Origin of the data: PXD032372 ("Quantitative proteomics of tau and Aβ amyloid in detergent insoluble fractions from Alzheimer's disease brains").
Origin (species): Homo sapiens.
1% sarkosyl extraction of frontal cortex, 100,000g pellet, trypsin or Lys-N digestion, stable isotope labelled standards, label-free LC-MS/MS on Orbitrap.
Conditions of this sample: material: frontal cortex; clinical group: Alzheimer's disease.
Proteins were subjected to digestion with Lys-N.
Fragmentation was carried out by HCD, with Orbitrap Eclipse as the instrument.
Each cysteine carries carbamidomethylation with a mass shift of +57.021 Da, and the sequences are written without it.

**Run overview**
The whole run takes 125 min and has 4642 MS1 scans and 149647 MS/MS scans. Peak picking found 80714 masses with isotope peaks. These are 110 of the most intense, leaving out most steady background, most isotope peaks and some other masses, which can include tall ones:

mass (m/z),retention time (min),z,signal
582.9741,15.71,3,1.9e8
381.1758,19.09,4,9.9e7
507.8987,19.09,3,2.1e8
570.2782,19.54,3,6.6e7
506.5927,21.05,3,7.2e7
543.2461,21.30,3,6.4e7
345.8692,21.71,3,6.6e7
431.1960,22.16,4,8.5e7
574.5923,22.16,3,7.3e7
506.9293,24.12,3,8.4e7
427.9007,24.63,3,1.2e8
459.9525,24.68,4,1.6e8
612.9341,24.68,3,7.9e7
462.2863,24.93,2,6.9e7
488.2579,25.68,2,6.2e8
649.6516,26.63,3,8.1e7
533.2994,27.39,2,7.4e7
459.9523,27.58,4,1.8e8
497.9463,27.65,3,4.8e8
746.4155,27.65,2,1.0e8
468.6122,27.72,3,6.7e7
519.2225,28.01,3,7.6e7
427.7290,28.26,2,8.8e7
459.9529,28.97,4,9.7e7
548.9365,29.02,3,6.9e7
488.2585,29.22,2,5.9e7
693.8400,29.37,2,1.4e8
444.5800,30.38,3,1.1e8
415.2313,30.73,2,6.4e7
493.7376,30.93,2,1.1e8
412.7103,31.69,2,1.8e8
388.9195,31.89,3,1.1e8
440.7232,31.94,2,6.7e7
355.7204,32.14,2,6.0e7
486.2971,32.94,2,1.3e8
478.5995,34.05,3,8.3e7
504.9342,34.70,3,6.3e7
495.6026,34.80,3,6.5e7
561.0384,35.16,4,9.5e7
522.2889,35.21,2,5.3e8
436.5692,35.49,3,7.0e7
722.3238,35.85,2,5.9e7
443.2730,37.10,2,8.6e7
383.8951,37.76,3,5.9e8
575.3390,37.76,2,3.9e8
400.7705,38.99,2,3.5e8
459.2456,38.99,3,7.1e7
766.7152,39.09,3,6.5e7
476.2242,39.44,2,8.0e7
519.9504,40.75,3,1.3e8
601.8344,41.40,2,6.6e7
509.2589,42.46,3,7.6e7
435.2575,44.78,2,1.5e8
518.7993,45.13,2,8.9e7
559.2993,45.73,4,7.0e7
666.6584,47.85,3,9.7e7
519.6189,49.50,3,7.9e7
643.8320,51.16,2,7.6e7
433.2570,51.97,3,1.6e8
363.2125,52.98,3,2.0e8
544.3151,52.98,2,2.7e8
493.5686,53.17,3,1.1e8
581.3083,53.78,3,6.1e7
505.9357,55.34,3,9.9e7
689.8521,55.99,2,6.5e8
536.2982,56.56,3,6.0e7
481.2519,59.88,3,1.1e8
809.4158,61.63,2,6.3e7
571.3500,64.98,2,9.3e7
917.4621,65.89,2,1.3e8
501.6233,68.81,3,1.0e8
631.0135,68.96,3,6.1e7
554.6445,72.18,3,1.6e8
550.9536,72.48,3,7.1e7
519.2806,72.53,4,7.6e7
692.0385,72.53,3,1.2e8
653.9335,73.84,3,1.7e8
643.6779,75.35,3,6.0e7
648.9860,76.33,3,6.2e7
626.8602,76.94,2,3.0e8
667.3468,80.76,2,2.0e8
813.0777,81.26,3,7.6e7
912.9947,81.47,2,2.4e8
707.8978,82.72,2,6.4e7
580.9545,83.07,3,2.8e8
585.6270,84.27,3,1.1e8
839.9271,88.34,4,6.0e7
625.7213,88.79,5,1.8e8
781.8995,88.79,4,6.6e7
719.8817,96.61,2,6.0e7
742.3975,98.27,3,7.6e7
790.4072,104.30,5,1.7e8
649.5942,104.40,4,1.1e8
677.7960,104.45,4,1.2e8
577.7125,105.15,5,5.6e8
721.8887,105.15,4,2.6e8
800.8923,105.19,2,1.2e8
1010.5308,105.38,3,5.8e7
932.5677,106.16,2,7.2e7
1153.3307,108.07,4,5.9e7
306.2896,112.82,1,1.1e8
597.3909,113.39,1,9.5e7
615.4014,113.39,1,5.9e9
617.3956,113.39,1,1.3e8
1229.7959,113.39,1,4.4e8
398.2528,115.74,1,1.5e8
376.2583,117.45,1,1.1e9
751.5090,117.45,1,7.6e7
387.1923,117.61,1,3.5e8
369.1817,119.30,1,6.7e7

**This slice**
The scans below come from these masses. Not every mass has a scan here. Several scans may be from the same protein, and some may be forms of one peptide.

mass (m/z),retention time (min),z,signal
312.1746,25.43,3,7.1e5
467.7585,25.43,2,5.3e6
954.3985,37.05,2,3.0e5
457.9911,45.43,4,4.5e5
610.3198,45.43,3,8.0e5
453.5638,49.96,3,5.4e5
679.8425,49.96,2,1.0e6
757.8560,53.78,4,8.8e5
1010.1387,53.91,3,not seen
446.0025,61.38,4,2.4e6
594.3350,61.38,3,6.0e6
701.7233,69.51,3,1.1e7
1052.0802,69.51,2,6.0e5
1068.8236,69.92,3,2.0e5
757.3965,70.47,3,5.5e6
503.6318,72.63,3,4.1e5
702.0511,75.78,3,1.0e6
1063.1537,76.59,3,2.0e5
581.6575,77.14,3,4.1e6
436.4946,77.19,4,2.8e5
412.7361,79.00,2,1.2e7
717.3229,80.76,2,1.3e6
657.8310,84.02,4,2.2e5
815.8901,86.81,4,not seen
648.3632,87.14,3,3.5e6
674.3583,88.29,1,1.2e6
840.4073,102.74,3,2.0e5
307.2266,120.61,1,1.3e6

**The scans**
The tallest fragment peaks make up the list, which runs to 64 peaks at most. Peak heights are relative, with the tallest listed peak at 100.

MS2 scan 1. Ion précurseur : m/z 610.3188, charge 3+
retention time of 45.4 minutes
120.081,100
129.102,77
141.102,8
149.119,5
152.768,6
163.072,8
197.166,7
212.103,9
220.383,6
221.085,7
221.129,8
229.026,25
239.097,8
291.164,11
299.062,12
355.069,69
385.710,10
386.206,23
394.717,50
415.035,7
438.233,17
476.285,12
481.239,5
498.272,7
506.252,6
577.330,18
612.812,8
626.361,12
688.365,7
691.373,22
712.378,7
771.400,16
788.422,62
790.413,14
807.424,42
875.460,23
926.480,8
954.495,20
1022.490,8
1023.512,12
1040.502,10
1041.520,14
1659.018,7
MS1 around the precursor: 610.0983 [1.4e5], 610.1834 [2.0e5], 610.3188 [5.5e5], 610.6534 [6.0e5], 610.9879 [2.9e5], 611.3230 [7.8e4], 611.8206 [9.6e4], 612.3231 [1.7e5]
Interpretation: KLTFDTTFSPNTGKKSG
Estimated confidence: secure
Fragment matches: 120.081: imm. F | 788.422: y8+ | 394.717: y8++ | 807.424: b7+ | 386.206: y8-NH3++ | 875.460: y9+ | 691.373: y7+ | 954.495: b8+ | 577.330: y6+ | 438.233: y9++ | 771.400: y8-NH3+ | 1041.520: b9+ | 626.361: int(PNTGKK) | 476.285: y5+ | 1023.512: b9-H2O+ | 291.164: y3+ | 385.710: y8-H2O++ | 212.103: int(PN) | 163.072: y2+ | 612.812: y12++ | 688.365: b6-H2O+

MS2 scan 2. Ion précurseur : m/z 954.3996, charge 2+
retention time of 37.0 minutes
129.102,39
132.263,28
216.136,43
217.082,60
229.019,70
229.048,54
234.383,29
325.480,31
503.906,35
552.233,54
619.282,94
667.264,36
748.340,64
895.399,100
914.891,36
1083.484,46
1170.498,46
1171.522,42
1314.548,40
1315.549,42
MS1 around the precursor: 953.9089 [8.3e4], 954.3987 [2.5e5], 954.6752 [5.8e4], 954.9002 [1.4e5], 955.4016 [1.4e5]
Interpretation: KSCSGVEFSTSGSSNTDTG
Estimated confidence: probable
Fragment matches: 895.399: b8+ | 619.282: b6+ | 748.340: b7+ | 217.082: int(TD) | 1083.484: b10+ | 1170.498: b11+ | 216.136: b2+ | 1315.549: b13+ 13C | 1314.548: b13+

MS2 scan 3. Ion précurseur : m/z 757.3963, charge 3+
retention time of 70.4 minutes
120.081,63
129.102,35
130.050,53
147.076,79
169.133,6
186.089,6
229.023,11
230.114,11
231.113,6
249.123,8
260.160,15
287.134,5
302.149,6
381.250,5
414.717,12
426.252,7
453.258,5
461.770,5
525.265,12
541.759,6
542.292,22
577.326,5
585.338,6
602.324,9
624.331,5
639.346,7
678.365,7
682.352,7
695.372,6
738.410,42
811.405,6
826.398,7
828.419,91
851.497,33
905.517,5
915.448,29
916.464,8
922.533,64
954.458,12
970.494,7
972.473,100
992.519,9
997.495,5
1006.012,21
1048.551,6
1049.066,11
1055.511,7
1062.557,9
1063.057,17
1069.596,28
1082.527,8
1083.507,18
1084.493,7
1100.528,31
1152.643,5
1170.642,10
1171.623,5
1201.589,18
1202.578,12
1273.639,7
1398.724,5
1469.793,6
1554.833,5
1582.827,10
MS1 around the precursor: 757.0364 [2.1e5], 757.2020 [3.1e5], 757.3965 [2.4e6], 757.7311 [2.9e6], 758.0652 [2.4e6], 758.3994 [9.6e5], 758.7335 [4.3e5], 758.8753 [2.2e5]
Interpretation: KVANEPVLAFTQGSPERDALQ
Estimated confidence: secure
Fragment matches: 972.473: y9+ | 828.419: y7+ | 147.076: y1+ | 922.533: b9+ | 120.081: imm. F | 130.050: y1-NH3+ | 738.410: b7+ | 851.497: b8+ | 1100.528: y10+ | 915.448: y8+ | 1069.596: b10+ | 542.292: b5+ | 1006.012: b19++ | 1083.507: y10-NH3+ | 1063.057: b20++ 13C | 260.160: y2+ | 954.458: y9-H2O+ | 414.717: y7++ | 525.265: b5-NH3+ | 230.114: int(TQ) | 1170.642: b11+ | 1062.557: b20++ | 602.324: y5+ | 1082.527: y10-H2O+ | 249.123: int(FT) | 970.494: b18++ | 682.352: int(PERDAL) | 678.365: b13++ | 639.346: b6+ | 426.252: b8++ | 186.089: int(AN) | 541.759: y10-H2O++ | 231.113: int(FT-H2O) | 381.250: int(PVLA) | 1152.643: b11-H2O+ | 461.770: b9++ | 287.134: int(TQG) | 997.495: b19-NH3++ | 453.258: b9-NH3++

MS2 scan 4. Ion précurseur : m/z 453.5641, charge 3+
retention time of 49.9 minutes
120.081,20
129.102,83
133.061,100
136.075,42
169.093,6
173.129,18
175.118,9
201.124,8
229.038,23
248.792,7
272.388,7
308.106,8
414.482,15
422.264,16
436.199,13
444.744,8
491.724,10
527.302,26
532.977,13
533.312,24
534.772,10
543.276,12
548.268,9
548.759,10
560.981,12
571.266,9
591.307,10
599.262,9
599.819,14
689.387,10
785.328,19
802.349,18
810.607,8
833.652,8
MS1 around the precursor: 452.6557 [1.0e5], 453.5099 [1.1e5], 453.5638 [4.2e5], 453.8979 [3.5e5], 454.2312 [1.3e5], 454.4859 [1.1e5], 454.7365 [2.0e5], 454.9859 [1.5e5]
Interpretation: KFCYADKSLLN
Estimated confidence: secure
Fragment matches: 133.061: y1+ | 136.075: imm. Y | 120.081: imm. F | 785.328: b6+ | 436.199: b3+ | 689.387: y6+ | 548.759: b9-NH3++ | 491.724: b8-H2O++ | 599.262: b4+ | 571.266: a4+ | 548.268: b9-H2O++

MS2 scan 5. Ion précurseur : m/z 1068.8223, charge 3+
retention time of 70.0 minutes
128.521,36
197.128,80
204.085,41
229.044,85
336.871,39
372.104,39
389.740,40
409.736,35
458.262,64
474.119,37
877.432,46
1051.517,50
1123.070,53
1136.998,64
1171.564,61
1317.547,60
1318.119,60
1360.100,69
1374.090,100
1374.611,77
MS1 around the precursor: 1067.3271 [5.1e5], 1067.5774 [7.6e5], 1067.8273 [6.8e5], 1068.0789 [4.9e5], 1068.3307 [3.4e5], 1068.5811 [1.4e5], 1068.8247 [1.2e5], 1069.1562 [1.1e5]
Interpretation: KLESDVSAQM(+15.99)EYCRTPCTVSCNIPVVSG with an M+1 precursor
Estimated confidence: uncertain
Close rivals: KLESDVSAQ(+0.98)M(+15.99)EYCRTPCTVSCNIPVVSG, outside chance
Fragment matches for the leading candidate: 458.262: b4+

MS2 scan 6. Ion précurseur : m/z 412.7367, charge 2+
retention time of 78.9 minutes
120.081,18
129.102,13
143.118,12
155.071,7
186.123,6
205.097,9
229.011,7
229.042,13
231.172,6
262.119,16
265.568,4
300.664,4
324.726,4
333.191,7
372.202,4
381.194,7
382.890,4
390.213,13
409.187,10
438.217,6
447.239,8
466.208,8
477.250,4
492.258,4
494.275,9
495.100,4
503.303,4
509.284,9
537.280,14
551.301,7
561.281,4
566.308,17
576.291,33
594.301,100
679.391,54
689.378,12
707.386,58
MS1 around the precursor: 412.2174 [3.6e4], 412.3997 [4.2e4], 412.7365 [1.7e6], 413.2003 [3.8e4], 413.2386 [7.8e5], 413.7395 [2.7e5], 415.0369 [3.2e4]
Interpretation: KGFGFGLV
Estimated confidence: secure
Fragment matches: 594.301: b6+ | 707.386: b7+ | 679.391: a7+ | 576.291: b6-H2O+ | 120.081: imm. F | 566.308: a6+ | 262.119: int(GFG) | 537.280: b5+ | 390.213: b4+ | 689.378: b7-H2O+ | 409.187: int(GFGF) | 509.284: a5+ | 205.097: int(GF) | 333.191: b3+ | 186.123: b2+ | 231.172: y2+ | 372.202: b4-H2O+

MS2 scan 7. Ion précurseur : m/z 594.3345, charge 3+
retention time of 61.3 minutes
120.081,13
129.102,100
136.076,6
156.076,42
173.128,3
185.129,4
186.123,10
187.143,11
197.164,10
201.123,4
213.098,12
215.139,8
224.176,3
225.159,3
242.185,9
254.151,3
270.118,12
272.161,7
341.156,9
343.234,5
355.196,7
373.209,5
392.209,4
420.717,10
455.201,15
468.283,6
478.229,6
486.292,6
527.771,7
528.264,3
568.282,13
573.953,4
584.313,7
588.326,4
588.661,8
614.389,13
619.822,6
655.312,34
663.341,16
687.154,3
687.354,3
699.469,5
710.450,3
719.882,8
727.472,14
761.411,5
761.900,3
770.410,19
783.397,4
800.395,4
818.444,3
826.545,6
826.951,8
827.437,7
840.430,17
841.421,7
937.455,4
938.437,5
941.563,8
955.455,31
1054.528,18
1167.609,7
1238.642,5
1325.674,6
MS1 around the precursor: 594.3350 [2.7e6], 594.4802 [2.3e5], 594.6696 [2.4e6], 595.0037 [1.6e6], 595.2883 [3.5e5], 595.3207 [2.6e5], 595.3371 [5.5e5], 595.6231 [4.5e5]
Interpretation: KLTLSALVDGKSINAGGH
Estimated confidence: secure
Fragment matches: 156.076: y1+ | 655.312: y7+ | 955.455: y10+ | 770.410: y16++ | 1054.528: y11+ | 840.430: y9+ | 663.341: y14++ | 455.201: y5+ | 727.472: b7+ | 568.282: y6+ | 614.389: b6+ | 213.098: y2+ | 270.118: y3+ | 187.143: int(LT-CO) | 186.123: int(GK) | 420.717: y9++ | 242.185: b2+ | 341.156: y4+ | 588.661: precursor-NH3+++ | 941.563: b9+ | 215.139: int(LT) | 826.951: y17++ | 719.882: y15++ | 1167.609: y12+ | 272.161: int(LSA) | 527.771: y11++ | 584.313: y12++ | 1325.674: y14+ | 478.229: y10++ | 619.822: y13++ | 826.545: b8+ | 761.411: y16-H2O++ | 1238.642: y13+ | 938.437: y10-NH3+ | 343.234: b3+ | 373.209: int(TLSA) | 783.397: y8+ | 392.209: y8++ | 185.129: int(AL) | 588.326: precursor-H2O+++ | 937.455: y10-H2O+ | 201.123: int(LS) | 173.128: int(LS-CO) | 818.444: y17-NH3++ | 254.151: int(LSA-H2O) | 710.450: b7-NH3+ | 224.176: b2-H2O+ | 225.159: b2-NH3+ | 761.900: y16-NH3++

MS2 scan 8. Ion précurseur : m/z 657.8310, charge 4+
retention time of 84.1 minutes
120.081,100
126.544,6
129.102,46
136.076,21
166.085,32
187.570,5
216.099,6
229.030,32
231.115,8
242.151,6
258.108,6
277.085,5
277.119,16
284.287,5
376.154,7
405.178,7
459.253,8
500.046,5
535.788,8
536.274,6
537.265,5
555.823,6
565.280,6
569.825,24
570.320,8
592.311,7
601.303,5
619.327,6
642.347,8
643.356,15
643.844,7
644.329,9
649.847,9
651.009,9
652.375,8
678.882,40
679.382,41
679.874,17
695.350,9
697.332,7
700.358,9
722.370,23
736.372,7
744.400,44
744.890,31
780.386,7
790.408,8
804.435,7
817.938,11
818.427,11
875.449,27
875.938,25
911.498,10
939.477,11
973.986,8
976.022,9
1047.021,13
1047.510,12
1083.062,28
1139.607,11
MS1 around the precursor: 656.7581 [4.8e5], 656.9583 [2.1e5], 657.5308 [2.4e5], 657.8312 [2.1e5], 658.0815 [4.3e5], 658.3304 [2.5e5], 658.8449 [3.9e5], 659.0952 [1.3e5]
Interpretation: KRPQRATSNVFAMFDQSQIQEF
Estimated confidence: probable
Fragment matches: 120.081: imm. F | 744.400: b13++ | 679.382: b12++ 13C | 678.882: b12++ | 166.085: y1+ | 875.449: b15++ | 569.825: b10++ | 277.119: y2-H2O+ | 643.356: b11++ | 1047.021: b18++ | 939.477: b16++ | 817.938: b14++ | 973.986: b17-H2O++ | 405.178: y3-H2O+ | 536.274: y4+

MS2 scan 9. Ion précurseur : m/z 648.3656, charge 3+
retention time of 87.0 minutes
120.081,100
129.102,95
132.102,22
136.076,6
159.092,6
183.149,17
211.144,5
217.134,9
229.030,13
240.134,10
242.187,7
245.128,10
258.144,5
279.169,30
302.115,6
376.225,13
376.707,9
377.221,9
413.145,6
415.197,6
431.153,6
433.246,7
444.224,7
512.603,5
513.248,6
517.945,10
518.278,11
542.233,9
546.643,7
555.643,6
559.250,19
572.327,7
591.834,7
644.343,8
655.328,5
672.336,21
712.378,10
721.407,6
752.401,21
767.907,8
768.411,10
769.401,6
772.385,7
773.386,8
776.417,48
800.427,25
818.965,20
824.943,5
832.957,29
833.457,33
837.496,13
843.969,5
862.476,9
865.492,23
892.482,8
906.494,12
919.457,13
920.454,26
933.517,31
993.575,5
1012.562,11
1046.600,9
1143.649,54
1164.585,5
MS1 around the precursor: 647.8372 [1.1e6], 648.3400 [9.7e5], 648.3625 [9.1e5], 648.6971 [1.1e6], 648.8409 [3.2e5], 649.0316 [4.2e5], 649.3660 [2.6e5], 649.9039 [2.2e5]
Interpretation: KEWDLKPIADRAQIFL
Estimated confidence: secure
Fragment matches: 120.081: imm. F | 1143.649: y10+ | 776.417: b13++ | 833.457: b14++ 13C | 933.517: y8+ | 279.169: y2+ | 832.957: b14++ | 800.427: b6+ | 132.102: y1+ | 672.336: b5+ | 559.250: b4+ | 183.149: int(PI-CO) | 906.494: b15++ | 768.411: b13-NH3++ 13C | 240.134: b2-H2O+ | 1046.600: y9+ | 862.476: y7+ | 644.343: a5+ | 767.907: b13-NH3++ | 572.327: y10++ | 444.224: b3+ | 242.187: int(LK) | 159.092: imm. W | 413.145: int(EWD-H2O) | 415.197: int(WDL) | 302.115: int(WD) | 431.153: int(EWD) | 211.144: int(PI) | 258.144: b2+

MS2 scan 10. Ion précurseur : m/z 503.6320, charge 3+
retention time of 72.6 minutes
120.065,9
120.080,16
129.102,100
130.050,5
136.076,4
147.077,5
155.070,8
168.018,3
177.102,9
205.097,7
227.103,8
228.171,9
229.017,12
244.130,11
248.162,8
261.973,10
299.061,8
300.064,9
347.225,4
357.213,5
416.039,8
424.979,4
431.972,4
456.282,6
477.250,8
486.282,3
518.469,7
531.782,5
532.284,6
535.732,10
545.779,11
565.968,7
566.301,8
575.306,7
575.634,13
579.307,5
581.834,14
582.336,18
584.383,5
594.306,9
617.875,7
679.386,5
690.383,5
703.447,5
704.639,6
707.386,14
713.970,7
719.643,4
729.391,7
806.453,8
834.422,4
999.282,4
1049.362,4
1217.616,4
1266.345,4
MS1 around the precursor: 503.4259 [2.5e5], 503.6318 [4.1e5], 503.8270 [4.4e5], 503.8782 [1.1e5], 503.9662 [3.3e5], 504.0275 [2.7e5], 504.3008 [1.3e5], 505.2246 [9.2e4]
Interpretation: KGFGFGLVKLDVKT
Estimated confidence: probable
Fragment matches: 582.336: b11++ 13C | 120.080: imm. F | 707.386: b7+ | 581.834: b11++ | 594.306: b6+ | 120.065: y1+ | 806.453: b8+ | 248.162: y2+ | 703.447: y6+ | 347.225: y3+

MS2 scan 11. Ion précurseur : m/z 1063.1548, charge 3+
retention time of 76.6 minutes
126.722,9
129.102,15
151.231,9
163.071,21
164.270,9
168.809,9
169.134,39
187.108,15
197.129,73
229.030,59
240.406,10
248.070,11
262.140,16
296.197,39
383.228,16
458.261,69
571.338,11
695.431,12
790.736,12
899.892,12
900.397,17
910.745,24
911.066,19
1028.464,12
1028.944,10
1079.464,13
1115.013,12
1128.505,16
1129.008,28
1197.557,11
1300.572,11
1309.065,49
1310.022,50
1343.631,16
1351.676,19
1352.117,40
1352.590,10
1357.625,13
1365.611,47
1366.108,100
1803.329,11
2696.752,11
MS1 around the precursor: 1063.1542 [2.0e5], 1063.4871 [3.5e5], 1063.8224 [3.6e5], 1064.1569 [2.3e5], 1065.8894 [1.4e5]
Interpretation: KLESDVSAQMEYCRTPCTVSCNIPVVSG
Estimated confidence: probable
Fragment matches: 1366.108: b23++ 13C | 458.261: b4+ | 1309.065: b22++ | 1365.611: b23++ | 296.197: int(PVV) | 1129.008: b19++ 13C | 163.071: y2+ | 900.397: b15++ 13C | 383.228: int(PVVS) | 262.140: y3+ | 1128.505: b19++ | 899.892: b15++ | 1028.464: b17++ | 1300.572: b22-NH3++ | 571.338: y6+

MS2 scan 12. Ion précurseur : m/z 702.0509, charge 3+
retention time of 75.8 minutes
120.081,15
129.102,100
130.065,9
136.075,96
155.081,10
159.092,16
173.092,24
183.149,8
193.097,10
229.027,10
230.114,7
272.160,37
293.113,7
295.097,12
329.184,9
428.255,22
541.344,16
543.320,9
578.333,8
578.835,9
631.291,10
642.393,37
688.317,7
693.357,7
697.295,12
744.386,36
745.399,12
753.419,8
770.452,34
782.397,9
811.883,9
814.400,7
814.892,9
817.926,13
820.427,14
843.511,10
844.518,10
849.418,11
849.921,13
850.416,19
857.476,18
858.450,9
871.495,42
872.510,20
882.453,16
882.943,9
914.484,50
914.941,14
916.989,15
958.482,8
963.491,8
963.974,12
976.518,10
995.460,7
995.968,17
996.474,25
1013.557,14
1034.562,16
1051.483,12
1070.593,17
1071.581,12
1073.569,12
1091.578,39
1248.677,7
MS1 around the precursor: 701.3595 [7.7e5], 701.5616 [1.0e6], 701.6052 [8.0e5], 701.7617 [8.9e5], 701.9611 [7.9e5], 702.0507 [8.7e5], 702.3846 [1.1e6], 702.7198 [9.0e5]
Interpretation: KVNN(+0.98)SSLIGVGYTQTLRPGV
Estimated confidence: uncertain
Close rivals: KVN(+0.98)NSSLIGVGYTQTLRPGV, uncertain
Fragment matches for the leading candidate: 136.075: imm. Y | 914.484: b9+ | 871.495: y8+ | 1091.578: y10+ | 272.160: y3+ | 642.393: y6+ | 744.386: b7+ | 770.452: y7+ | 428.255: y4+ | 857.476: b8+ | 1070.593: b11+ | 1034.562: y9+ | 541.344: y5+ | 916.989: b17++ | 1013.557: b10+ | 1073.569: y10-H2O+ | 155.081: int(PG) | 782.397: b15++ | 753.419: y7-NH3+ | 230.114: int(TQ)

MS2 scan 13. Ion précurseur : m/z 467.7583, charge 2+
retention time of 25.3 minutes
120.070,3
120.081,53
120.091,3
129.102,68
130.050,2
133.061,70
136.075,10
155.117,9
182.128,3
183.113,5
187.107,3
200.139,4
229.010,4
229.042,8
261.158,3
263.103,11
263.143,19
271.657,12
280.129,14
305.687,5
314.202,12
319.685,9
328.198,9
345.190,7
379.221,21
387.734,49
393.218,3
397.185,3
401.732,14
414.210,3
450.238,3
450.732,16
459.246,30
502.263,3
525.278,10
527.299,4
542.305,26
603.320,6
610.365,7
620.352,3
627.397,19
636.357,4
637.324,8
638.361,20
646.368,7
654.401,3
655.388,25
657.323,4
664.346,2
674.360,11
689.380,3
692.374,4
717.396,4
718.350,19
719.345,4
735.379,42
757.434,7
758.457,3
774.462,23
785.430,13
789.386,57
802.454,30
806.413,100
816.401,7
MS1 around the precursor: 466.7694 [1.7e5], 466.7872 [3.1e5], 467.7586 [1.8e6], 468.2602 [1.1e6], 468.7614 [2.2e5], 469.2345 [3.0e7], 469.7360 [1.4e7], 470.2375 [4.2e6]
Interpretation: KAARDIFN
Estimated confidence: secure
Fragment matches: 806.413: y7+ | 133.061: y1+ | 789.386: y7-NH3+ | 120.081: imm. F | 735.379: y6+ | 802.454: b7+ | 459.246: precursor-NH3++ | 542.305: b5+ | 655.388: b6+ | 774.462: a7+ | 638.361: b6-NH3+ | 627.397: a6+ | 718.350: y6-NH3+ | 263.143: b5-NH3++ | 401.732: b7++ | 280.129: y2+ | 785.430: b7-NH3+ | 271.657: b5++ | 263.103: y2-NH3+ | 525.278: b5-NH3+ | 328.198: b6++ | 319.685: b6-NH3++ | 183.113: b2-NH3+ | 200.139: b2+ | 182.128: b2-H2O+ | 261.158: int(IF) | 414.210: int(AARD) | 664.346: y5+

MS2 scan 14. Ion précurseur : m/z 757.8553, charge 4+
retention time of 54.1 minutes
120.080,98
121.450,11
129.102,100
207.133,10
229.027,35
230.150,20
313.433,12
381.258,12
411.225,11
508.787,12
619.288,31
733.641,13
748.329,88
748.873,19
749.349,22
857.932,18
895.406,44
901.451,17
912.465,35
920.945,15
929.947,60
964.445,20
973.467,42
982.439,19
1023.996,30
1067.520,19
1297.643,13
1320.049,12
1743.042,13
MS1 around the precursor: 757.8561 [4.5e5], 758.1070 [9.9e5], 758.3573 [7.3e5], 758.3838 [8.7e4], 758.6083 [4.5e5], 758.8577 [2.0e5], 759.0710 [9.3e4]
Relative to scan 2, the neutral mass is about 1120.61 Da heavier. Shared peaks include scan 2's b6+, b7+ and b8+.
Interpretation: KSCSGVEFSTSGSSNTDTGKVTGTLETKY
Estimated confidence: probable
Fragment matches: 120.080: imm. F | 748.329: b7+ | 929.947: y18++ | 895.406: b8+ | 973.467: y19++ | 912.465: y8+ | 619.288: b6+ | 1023.996: y20++ | 230.150: int(TK) | 1067.520: y21++ | 982.439: b9+ | 748.873: y14-NH3++ | 857.932: y16++ | 901.451: y17++ | 920.945: y18-H2O++ | 411.225: y3+

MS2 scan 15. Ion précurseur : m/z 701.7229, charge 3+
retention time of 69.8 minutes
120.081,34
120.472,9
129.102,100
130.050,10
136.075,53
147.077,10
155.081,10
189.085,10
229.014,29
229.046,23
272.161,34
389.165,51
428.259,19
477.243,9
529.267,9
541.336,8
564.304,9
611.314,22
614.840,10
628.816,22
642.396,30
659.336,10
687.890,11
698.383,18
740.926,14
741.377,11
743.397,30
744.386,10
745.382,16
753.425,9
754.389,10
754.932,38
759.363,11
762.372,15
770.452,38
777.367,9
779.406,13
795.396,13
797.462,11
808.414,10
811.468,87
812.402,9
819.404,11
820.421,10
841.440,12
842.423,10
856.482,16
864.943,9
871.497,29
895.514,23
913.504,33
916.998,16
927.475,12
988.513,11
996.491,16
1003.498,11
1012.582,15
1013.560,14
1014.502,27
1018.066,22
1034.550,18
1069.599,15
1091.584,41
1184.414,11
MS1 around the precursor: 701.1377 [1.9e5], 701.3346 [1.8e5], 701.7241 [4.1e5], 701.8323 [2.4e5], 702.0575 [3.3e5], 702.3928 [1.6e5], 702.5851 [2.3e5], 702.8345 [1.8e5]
Interpretation: KVNNSSLIGVGYTQTLRPGV
Estimated confidence: secure
Fragment matches: 136.075: imm. Y | 1091.584: y10+ | 770.452: y7+ | 272.161: y3+ | 913.504: b9+ | 642.396: y6+ | 743.397: b7+ | 871.497: y8+ | 895.514: b9-H2O+ | 428.259: y4+ | 1034.550: y9+ | 856.482: b8+ | 1012.582: b10+ | 1069.599: b11+ | 753.425: y7-NH3+ | 541.336: y5+

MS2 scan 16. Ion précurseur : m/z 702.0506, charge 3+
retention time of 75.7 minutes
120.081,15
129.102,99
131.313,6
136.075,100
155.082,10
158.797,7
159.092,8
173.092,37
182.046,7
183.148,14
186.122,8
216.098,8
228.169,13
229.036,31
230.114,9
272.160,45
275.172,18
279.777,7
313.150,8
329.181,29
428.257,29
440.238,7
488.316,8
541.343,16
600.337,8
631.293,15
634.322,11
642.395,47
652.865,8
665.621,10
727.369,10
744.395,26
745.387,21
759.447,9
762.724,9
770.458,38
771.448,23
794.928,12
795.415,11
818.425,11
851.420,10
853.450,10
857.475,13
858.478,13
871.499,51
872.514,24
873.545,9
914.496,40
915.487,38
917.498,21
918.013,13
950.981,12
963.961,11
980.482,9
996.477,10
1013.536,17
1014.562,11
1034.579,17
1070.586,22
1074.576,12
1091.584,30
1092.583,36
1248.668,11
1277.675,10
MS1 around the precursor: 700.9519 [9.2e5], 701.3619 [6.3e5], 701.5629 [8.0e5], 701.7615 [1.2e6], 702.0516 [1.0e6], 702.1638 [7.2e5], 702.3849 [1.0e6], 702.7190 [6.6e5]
Compared with scan 15, this peptide measures about 0.98 Da heavier. Recurring here: that scan's y3+, y4+, y5+, y6+, y7+, y8+ and y10+. Shifted by that mass: scan 15's b7+ to 744.395, b8+ to 857.475, b9+ to 914.496, b11+ to 1070.586.
Interpretation: KVNN(+0.98)SSLIGVGYTQTLRPGV
Estimated confidence: uncertain
Close rivals: KVN(+0.98)NSSLIGVGYTQTLRPGV, uncertain
Fragment matches for the leading candidate: 136.075: imm. Y | 871.499: y8+ | 642.395: y6+ | 272.160: y3+ | 914.496: b9+ | 770.458: y7+ | 1092.583: y10+ 13C | 1091.584: y10+ | 428.257: y4+ | 744.395: b7+ | 1070.586: b11+ | 1034.579: y9+ | 541.343: y5+ | 631.293: b6+ | 858.478: b8+ 13C | 857.475: b8+ | 228.169: b2+ | 1074.576: y10-NH3+ | 155.082: int(PG) | 727.369: b7-NH3+ | 230.114: int(TQ)

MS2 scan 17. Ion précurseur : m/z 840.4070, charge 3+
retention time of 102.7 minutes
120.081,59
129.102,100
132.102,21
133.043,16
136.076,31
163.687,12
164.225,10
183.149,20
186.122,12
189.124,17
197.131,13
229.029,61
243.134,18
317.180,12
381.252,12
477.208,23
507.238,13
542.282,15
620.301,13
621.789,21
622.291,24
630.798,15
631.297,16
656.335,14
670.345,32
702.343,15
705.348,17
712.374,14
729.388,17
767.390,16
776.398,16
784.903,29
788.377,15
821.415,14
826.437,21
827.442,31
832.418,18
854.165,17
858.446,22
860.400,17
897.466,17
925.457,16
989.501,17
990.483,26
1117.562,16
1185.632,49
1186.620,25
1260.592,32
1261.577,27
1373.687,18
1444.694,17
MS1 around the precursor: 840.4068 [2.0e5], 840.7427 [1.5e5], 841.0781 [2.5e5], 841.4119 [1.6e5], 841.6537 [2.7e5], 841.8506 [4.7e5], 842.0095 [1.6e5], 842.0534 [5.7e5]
Interpretation: KWNTDNTLGTEIAIEDQICQGL
Estimated confidence: probable
Fragment matches: 1260.592: b11+ | 622.291: b11-NH3++ | 477.208: y4+ | 621.789: b11-H2O++ | 132.102: y1+ | 1373.687: b12+ | 189.124: y2+ | 1444.694: b13+ | 860.400: b7+ | 133.043: imm. C(cam) | 631.297: b11++ 13C | 630.798: b11++ | 507.238: b9-NH3++ | 317.180: y3+
Likely co-fragmented peptide: KFDLNSPWEAFPVYRQPPESL (3+), giving 542.282: y5+ | 670.345: y6+ | 826.437: y7+ | 989.501: y8+ | 1185.632: y10+

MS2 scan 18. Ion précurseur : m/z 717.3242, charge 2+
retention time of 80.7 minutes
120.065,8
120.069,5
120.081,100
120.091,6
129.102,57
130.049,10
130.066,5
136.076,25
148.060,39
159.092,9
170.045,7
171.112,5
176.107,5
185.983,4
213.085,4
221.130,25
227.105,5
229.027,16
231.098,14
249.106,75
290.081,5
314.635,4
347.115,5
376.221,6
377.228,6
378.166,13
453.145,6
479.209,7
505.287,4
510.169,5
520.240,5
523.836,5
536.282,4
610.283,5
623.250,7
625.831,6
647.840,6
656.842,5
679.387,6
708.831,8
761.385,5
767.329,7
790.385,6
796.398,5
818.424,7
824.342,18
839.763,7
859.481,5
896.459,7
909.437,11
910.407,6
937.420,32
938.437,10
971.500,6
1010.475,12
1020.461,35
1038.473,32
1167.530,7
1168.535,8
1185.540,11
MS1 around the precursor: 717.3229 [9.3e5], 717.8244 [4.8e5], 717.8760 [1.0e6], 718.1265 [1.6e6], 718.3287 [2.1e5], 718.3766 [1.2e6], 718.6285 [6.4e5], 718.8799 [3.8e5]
Interpretation: KWCEYGLTFTE
Estimated confidence: secure
Fragment matches: 120.081: imm. F | 249.106: y2+ | 148.060: y1+ | 1020.461: b8-H2O+ | 937.420: b7+ | 1038.473: b8+ | 136.076: imm. Y | 824.342: b6+ | 231.098: y2-H2O+ | 378.166: y3-H2O+ | 1010.475: a8+ | 1185.540: b9+ | 130.049: y1-H2O+ | 159.092: imm. W | 1168.535: b9-NH3+ | 479.209: y4-H2O+ | 767.329: b5+ | 1167.530: b9-H2O+ | 453.145: int(CEY) | 290.081: int(CE) | 171.112: int(GL) | 510.169: int(CEYG) | 347.115: int(WC)

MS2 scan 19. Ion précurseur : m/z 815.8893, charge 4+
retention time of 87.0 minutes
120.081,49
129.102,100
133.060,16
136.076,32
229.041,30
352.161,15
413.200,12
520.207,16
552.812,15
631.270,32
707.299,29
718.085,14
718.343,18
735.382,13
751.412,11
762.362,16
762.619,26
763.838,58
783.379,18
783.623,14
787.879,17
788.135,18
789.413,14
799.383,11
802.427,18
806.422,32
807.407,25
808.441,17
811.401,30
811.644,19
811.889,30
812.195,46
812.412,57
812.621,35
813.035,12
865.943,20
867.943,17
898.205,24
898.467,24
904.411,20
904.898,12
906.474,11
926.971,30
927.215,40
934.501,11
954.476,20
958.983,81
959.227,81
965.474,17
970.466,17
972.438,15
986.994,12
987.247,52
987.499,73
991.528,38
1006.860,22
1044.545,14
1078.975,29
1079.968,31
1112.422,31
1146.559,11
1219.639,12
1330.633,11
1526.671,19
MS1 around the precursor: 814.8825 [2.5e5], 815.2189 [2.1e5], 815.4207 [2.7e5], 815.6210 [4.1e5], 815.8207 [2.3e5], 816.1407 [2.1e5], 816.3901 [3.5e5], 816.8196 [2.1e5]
Compared with scan 13, this peptide measures about 2326.03 Da heavier. Shared peaks include scan 13's y1+, y6+ and y7+.
Interpretation: (+42.01)-ATHGQTCARPMCIPPSYADLGKAARDIFN
Estimated confidence: probable
Fragment matches: 763.838: b13++ | 120.081: imm. F | 991.528: y9+ | 806.422: y7+ | 631.270: int(PPSYAD) | 136.076: imm. Y | 811.401: precursor-H2O++++ | 811.889: precursor-NH3++++ 13C | 1078.975: b19++ | 707.299: b12++ | 762.619: y27++++ 13C | 904.411: b16++ | 1526.671: b13+ | 811.644: precursor-NH3++++ | 718.343: y6-NH3+ | 970.466: y26+++ | 867.943: y16++ | 762.362: y27++++ | 133.060: y1+ | 520.207: b5-NH3+ | 552.812: y10++ | 352.161: b3+ | 735.382: y6+ | 1219.639: y11+ | 934.501: y8+

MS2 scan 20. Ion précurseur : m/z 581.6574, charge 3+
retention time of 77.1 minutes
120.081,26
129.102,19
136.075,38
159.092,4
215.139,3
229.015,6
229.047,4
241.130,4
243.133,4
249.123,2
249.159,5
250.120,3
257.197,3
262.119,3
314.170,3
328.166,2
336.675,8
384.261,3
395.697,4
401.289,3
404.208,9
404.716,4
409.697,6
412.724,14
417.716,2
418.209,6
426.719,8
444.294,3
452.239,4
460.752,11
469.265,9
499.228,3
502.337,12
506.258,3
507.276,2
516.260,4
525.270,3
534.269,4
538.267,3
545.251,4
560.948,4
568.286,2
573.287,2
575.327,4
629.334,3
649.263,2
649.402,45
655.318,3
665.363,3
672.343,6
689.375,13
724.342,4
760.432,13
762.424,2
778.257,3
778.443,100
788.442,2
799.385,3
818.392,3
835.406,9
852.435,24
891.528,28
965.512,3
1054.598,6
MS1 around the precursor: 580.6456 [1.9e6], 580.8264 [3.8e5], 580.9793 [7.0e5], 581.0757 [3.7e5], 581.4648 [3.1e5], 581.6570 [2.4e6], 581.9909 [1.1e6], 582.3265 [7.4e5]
Interpretation: KKGNFNYIEFTRIL
Estimated confidence: secure
Fragment matches: 778.443: y6+ | 649.402: y5+ | 136.075: imm. Y | 891.528: y7+ | 120.081: imm. F | 852.435: b7+ | 129.102: b2++ | 689.375: b6+ | 760.432: y6-H2O+ | 502.337: y4+ | 835.406: b7-NH3+ | 426.719: b7++ | 336.675: b6-NH3++ | 672.343: b6-NH3+ | 418.209: b7-NH3++ | 1054.598: y8+ | 534.269: int(EFTR) | 575.327: b5+ | 243.133: int(IE) | 215.139: int(IE-CO) | 965.512: b8+ | 538.267: int(FNYI) | 262.119: int(NF) | 257.197: b2+ | 401.289: y3+ | 384.261: y3-NH3+ | 249.123: int(FT) | 417.716: b7-H2O++

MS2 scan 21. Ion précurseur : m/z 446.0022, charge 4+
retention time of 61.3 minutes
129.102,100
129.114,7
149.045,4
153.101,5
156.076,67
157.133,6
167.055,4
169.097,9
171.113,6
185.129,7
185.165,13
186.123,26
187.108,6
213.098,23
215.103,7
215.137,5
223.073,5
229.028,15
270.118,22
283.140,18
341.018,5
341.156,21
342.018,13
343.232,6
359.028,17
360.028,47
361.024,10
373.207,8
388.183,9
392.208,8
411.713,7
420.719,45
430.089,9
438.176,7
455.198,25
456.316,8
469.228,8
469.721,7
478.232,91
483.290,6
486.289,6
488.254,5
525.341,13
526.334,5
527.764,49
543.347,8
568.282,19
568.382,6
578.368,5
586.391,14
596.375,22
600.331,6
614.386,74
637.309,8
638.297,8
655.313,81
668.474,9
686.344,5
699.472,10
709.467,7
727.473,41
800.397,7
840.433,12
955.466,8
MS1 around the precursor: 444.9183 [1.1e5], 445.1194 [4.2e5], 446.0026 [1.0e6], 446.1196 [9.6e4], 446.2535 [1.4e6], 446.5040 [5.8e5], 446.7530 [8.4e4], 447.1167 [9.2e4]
Same neutral mass as scan 7, at another charge and at about the same time. The peaks in common include scan 7's y5+, y6+, y7+, y8++, y9+, y9++, y10++ and y11++.
Interpretation: KLTLSALVDGKSINAGGH
Estimated confidence: secure
Fragment matches: 478.232: y10++ | 655.313: y7+ | 614.386: b6+ | 156.076: y1+ | 527.764: y11++ | 420.719: y9++ | 727.473: b7+ | 186.123: int(GK) | 455.198: y5+ | 213.098: y2+ | 596.375: b6-H2O+ | 270.118: y3+ | 341.156: y4+ | 568.282: y6+ | 586.391: a6+ | 525.341: b5-H2O+ | 840.433: y9+ | 699.472: a7+ | 388.183: int(DGKS) | 637.309: y7-H2O+ | 392.208: y8++ | 543.347: b5+ | 456.316: b4+ | 373.207: int(TLSA) | 469.228: y10-H2O++ | 215.103: int(VD) | 411.713: y9-H2O++ | 438.176: y5-NH3+ | 185.129: int(AL) | 469.721: y10-NH3++ | 187.108: int(VD-CO) | 343.232: b3+ | 157.133: int(AL-CO) | 215.137: int(LT)

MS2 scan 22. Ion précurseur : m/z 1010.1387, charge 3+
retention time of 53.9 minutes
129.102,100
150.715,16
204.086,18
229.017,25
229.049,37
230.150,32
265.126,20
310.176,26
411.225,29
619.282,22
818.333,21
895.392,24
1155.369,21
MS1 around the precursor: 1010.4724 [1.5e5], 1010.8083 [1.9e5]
The same neutral mass as scan 14, at another charge and at about the same time. Recurring here: that scan's b6+, b8+ and y3+.
Interpretation: KSCSGVEFSTSGSSNTDTGKVTGTLETKY
Estimated confidence: uncertain
Fragment matches: 411.225: y3+ | 310.176: y2+ | 895.392: b8+ | 619.282: b6+

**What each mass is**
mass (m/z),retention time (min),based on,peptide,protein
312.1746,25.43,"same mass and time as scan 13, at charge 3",KAARDIFN,VDAC2
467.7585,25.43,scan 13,KAARDIFN,VDAC2
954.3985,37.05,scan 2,KSCSGVEFSTSGSSNTDTG,VDAC2
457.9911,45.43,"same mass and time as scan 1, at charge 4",KLTFDTTFSPNTGKKSG,VDAC2
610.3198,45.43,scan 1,KLTFDTTFSPNTGKKSG,VDAC2
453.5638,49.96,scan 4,KFCYADKSLLN,ALDH4A1
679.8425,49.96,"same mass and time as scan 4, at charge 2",KFCYADKSLLN,ALDH4A1
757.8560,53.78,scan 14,KSCSGVEFSTSGSSNTDTGKVTGTLETKY,VDAC2
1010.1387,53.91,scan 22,KSCSGVEFSTSGSSNTDTGKVTGTLETKY (uncertain),"VDAC2, if the peptide is right"
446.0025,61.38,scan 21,KLTLSALVDGKSINAGGH,VDAC2
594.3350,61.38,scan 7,KLTLSALVDGKSINAGGH,VDAC2
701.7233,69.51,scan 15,KVNNSSLIGVGYTQTLRPGV,VDAC2
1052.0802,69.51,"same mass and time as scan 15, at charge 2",KVNNSSLIGVGYTQTLRPGV,VDAC2
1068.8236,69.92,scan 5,KLESDVSAQM(+15.99)EYCRTPCTVSCNIPVVSG with an M+1 precursor (only a guess),"FGB, if the peptide is right"
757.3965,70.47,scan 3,KVANEPVLAFTQGSPERDALQ,ALDH4A1
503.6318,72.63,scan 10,KGFGFGLVKLDVKT,VDAC2
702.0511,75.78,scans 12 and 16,KVNN(+0.98)SSLIGVGYTQTLRPGV (site uncertain),VDAC2
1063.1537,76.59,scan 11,KLESDVSAQMEYCRTPCTVSCNIPVVSG,FGB
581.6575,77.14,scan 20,KKGNFNYIEFTRIL,MYL12A (or a close relative)
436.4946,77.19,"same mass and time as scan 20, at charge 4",KKGNFNYIEFTRIL,MYL12A (or a close relative)
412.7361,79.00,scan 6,KGFGFGLV,VDAC2
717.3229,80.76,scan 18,KWCEYGLTFTE,VDAC2
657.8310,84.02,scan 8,KRPQRATSNVFAMFDQSQIQEF,MYL12A (or a close relative)
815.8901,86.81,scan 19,(+42.01)-ATHGQTCARPMCIPPSYADLGKAARDIFN,VDAC2
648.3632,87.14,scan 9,KEWDLKPIADRAQIFL,ALDH4A1
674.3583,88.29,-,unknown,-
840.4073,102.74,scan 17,KWNTDNTLGTEIAIEDQICQGL,VDAC2
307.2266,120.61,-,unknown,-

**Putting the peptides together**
- Scans 1, 2, 6, 7, 10, 12, 13, 14, 15, 16, 17, 18, 19 and 21: 11 peptides of Non-selective voltage-gated ion channel VDAC2 (VDAC2, P45880). These scans cover residues 2-123 and 247-284 of its 294 residues. Scan 22 may belong here too.
- Scans 3, 4 and 9: 3 peptides of Delta-1-pyrroline-5-carboxylate dehydrogenase, mitochondrial (ALDH4A1, P30038). These scans cover residues 31-51, 93-103 and 114-129 of its 563 residues.
- Scans 8 and 20: 2 peptides of Myosin regulatory light chain 12A (MYL12A, P19105). These scans cover residues 12-33 and 149-162 of its 171 residues. Each could also come from a close relative.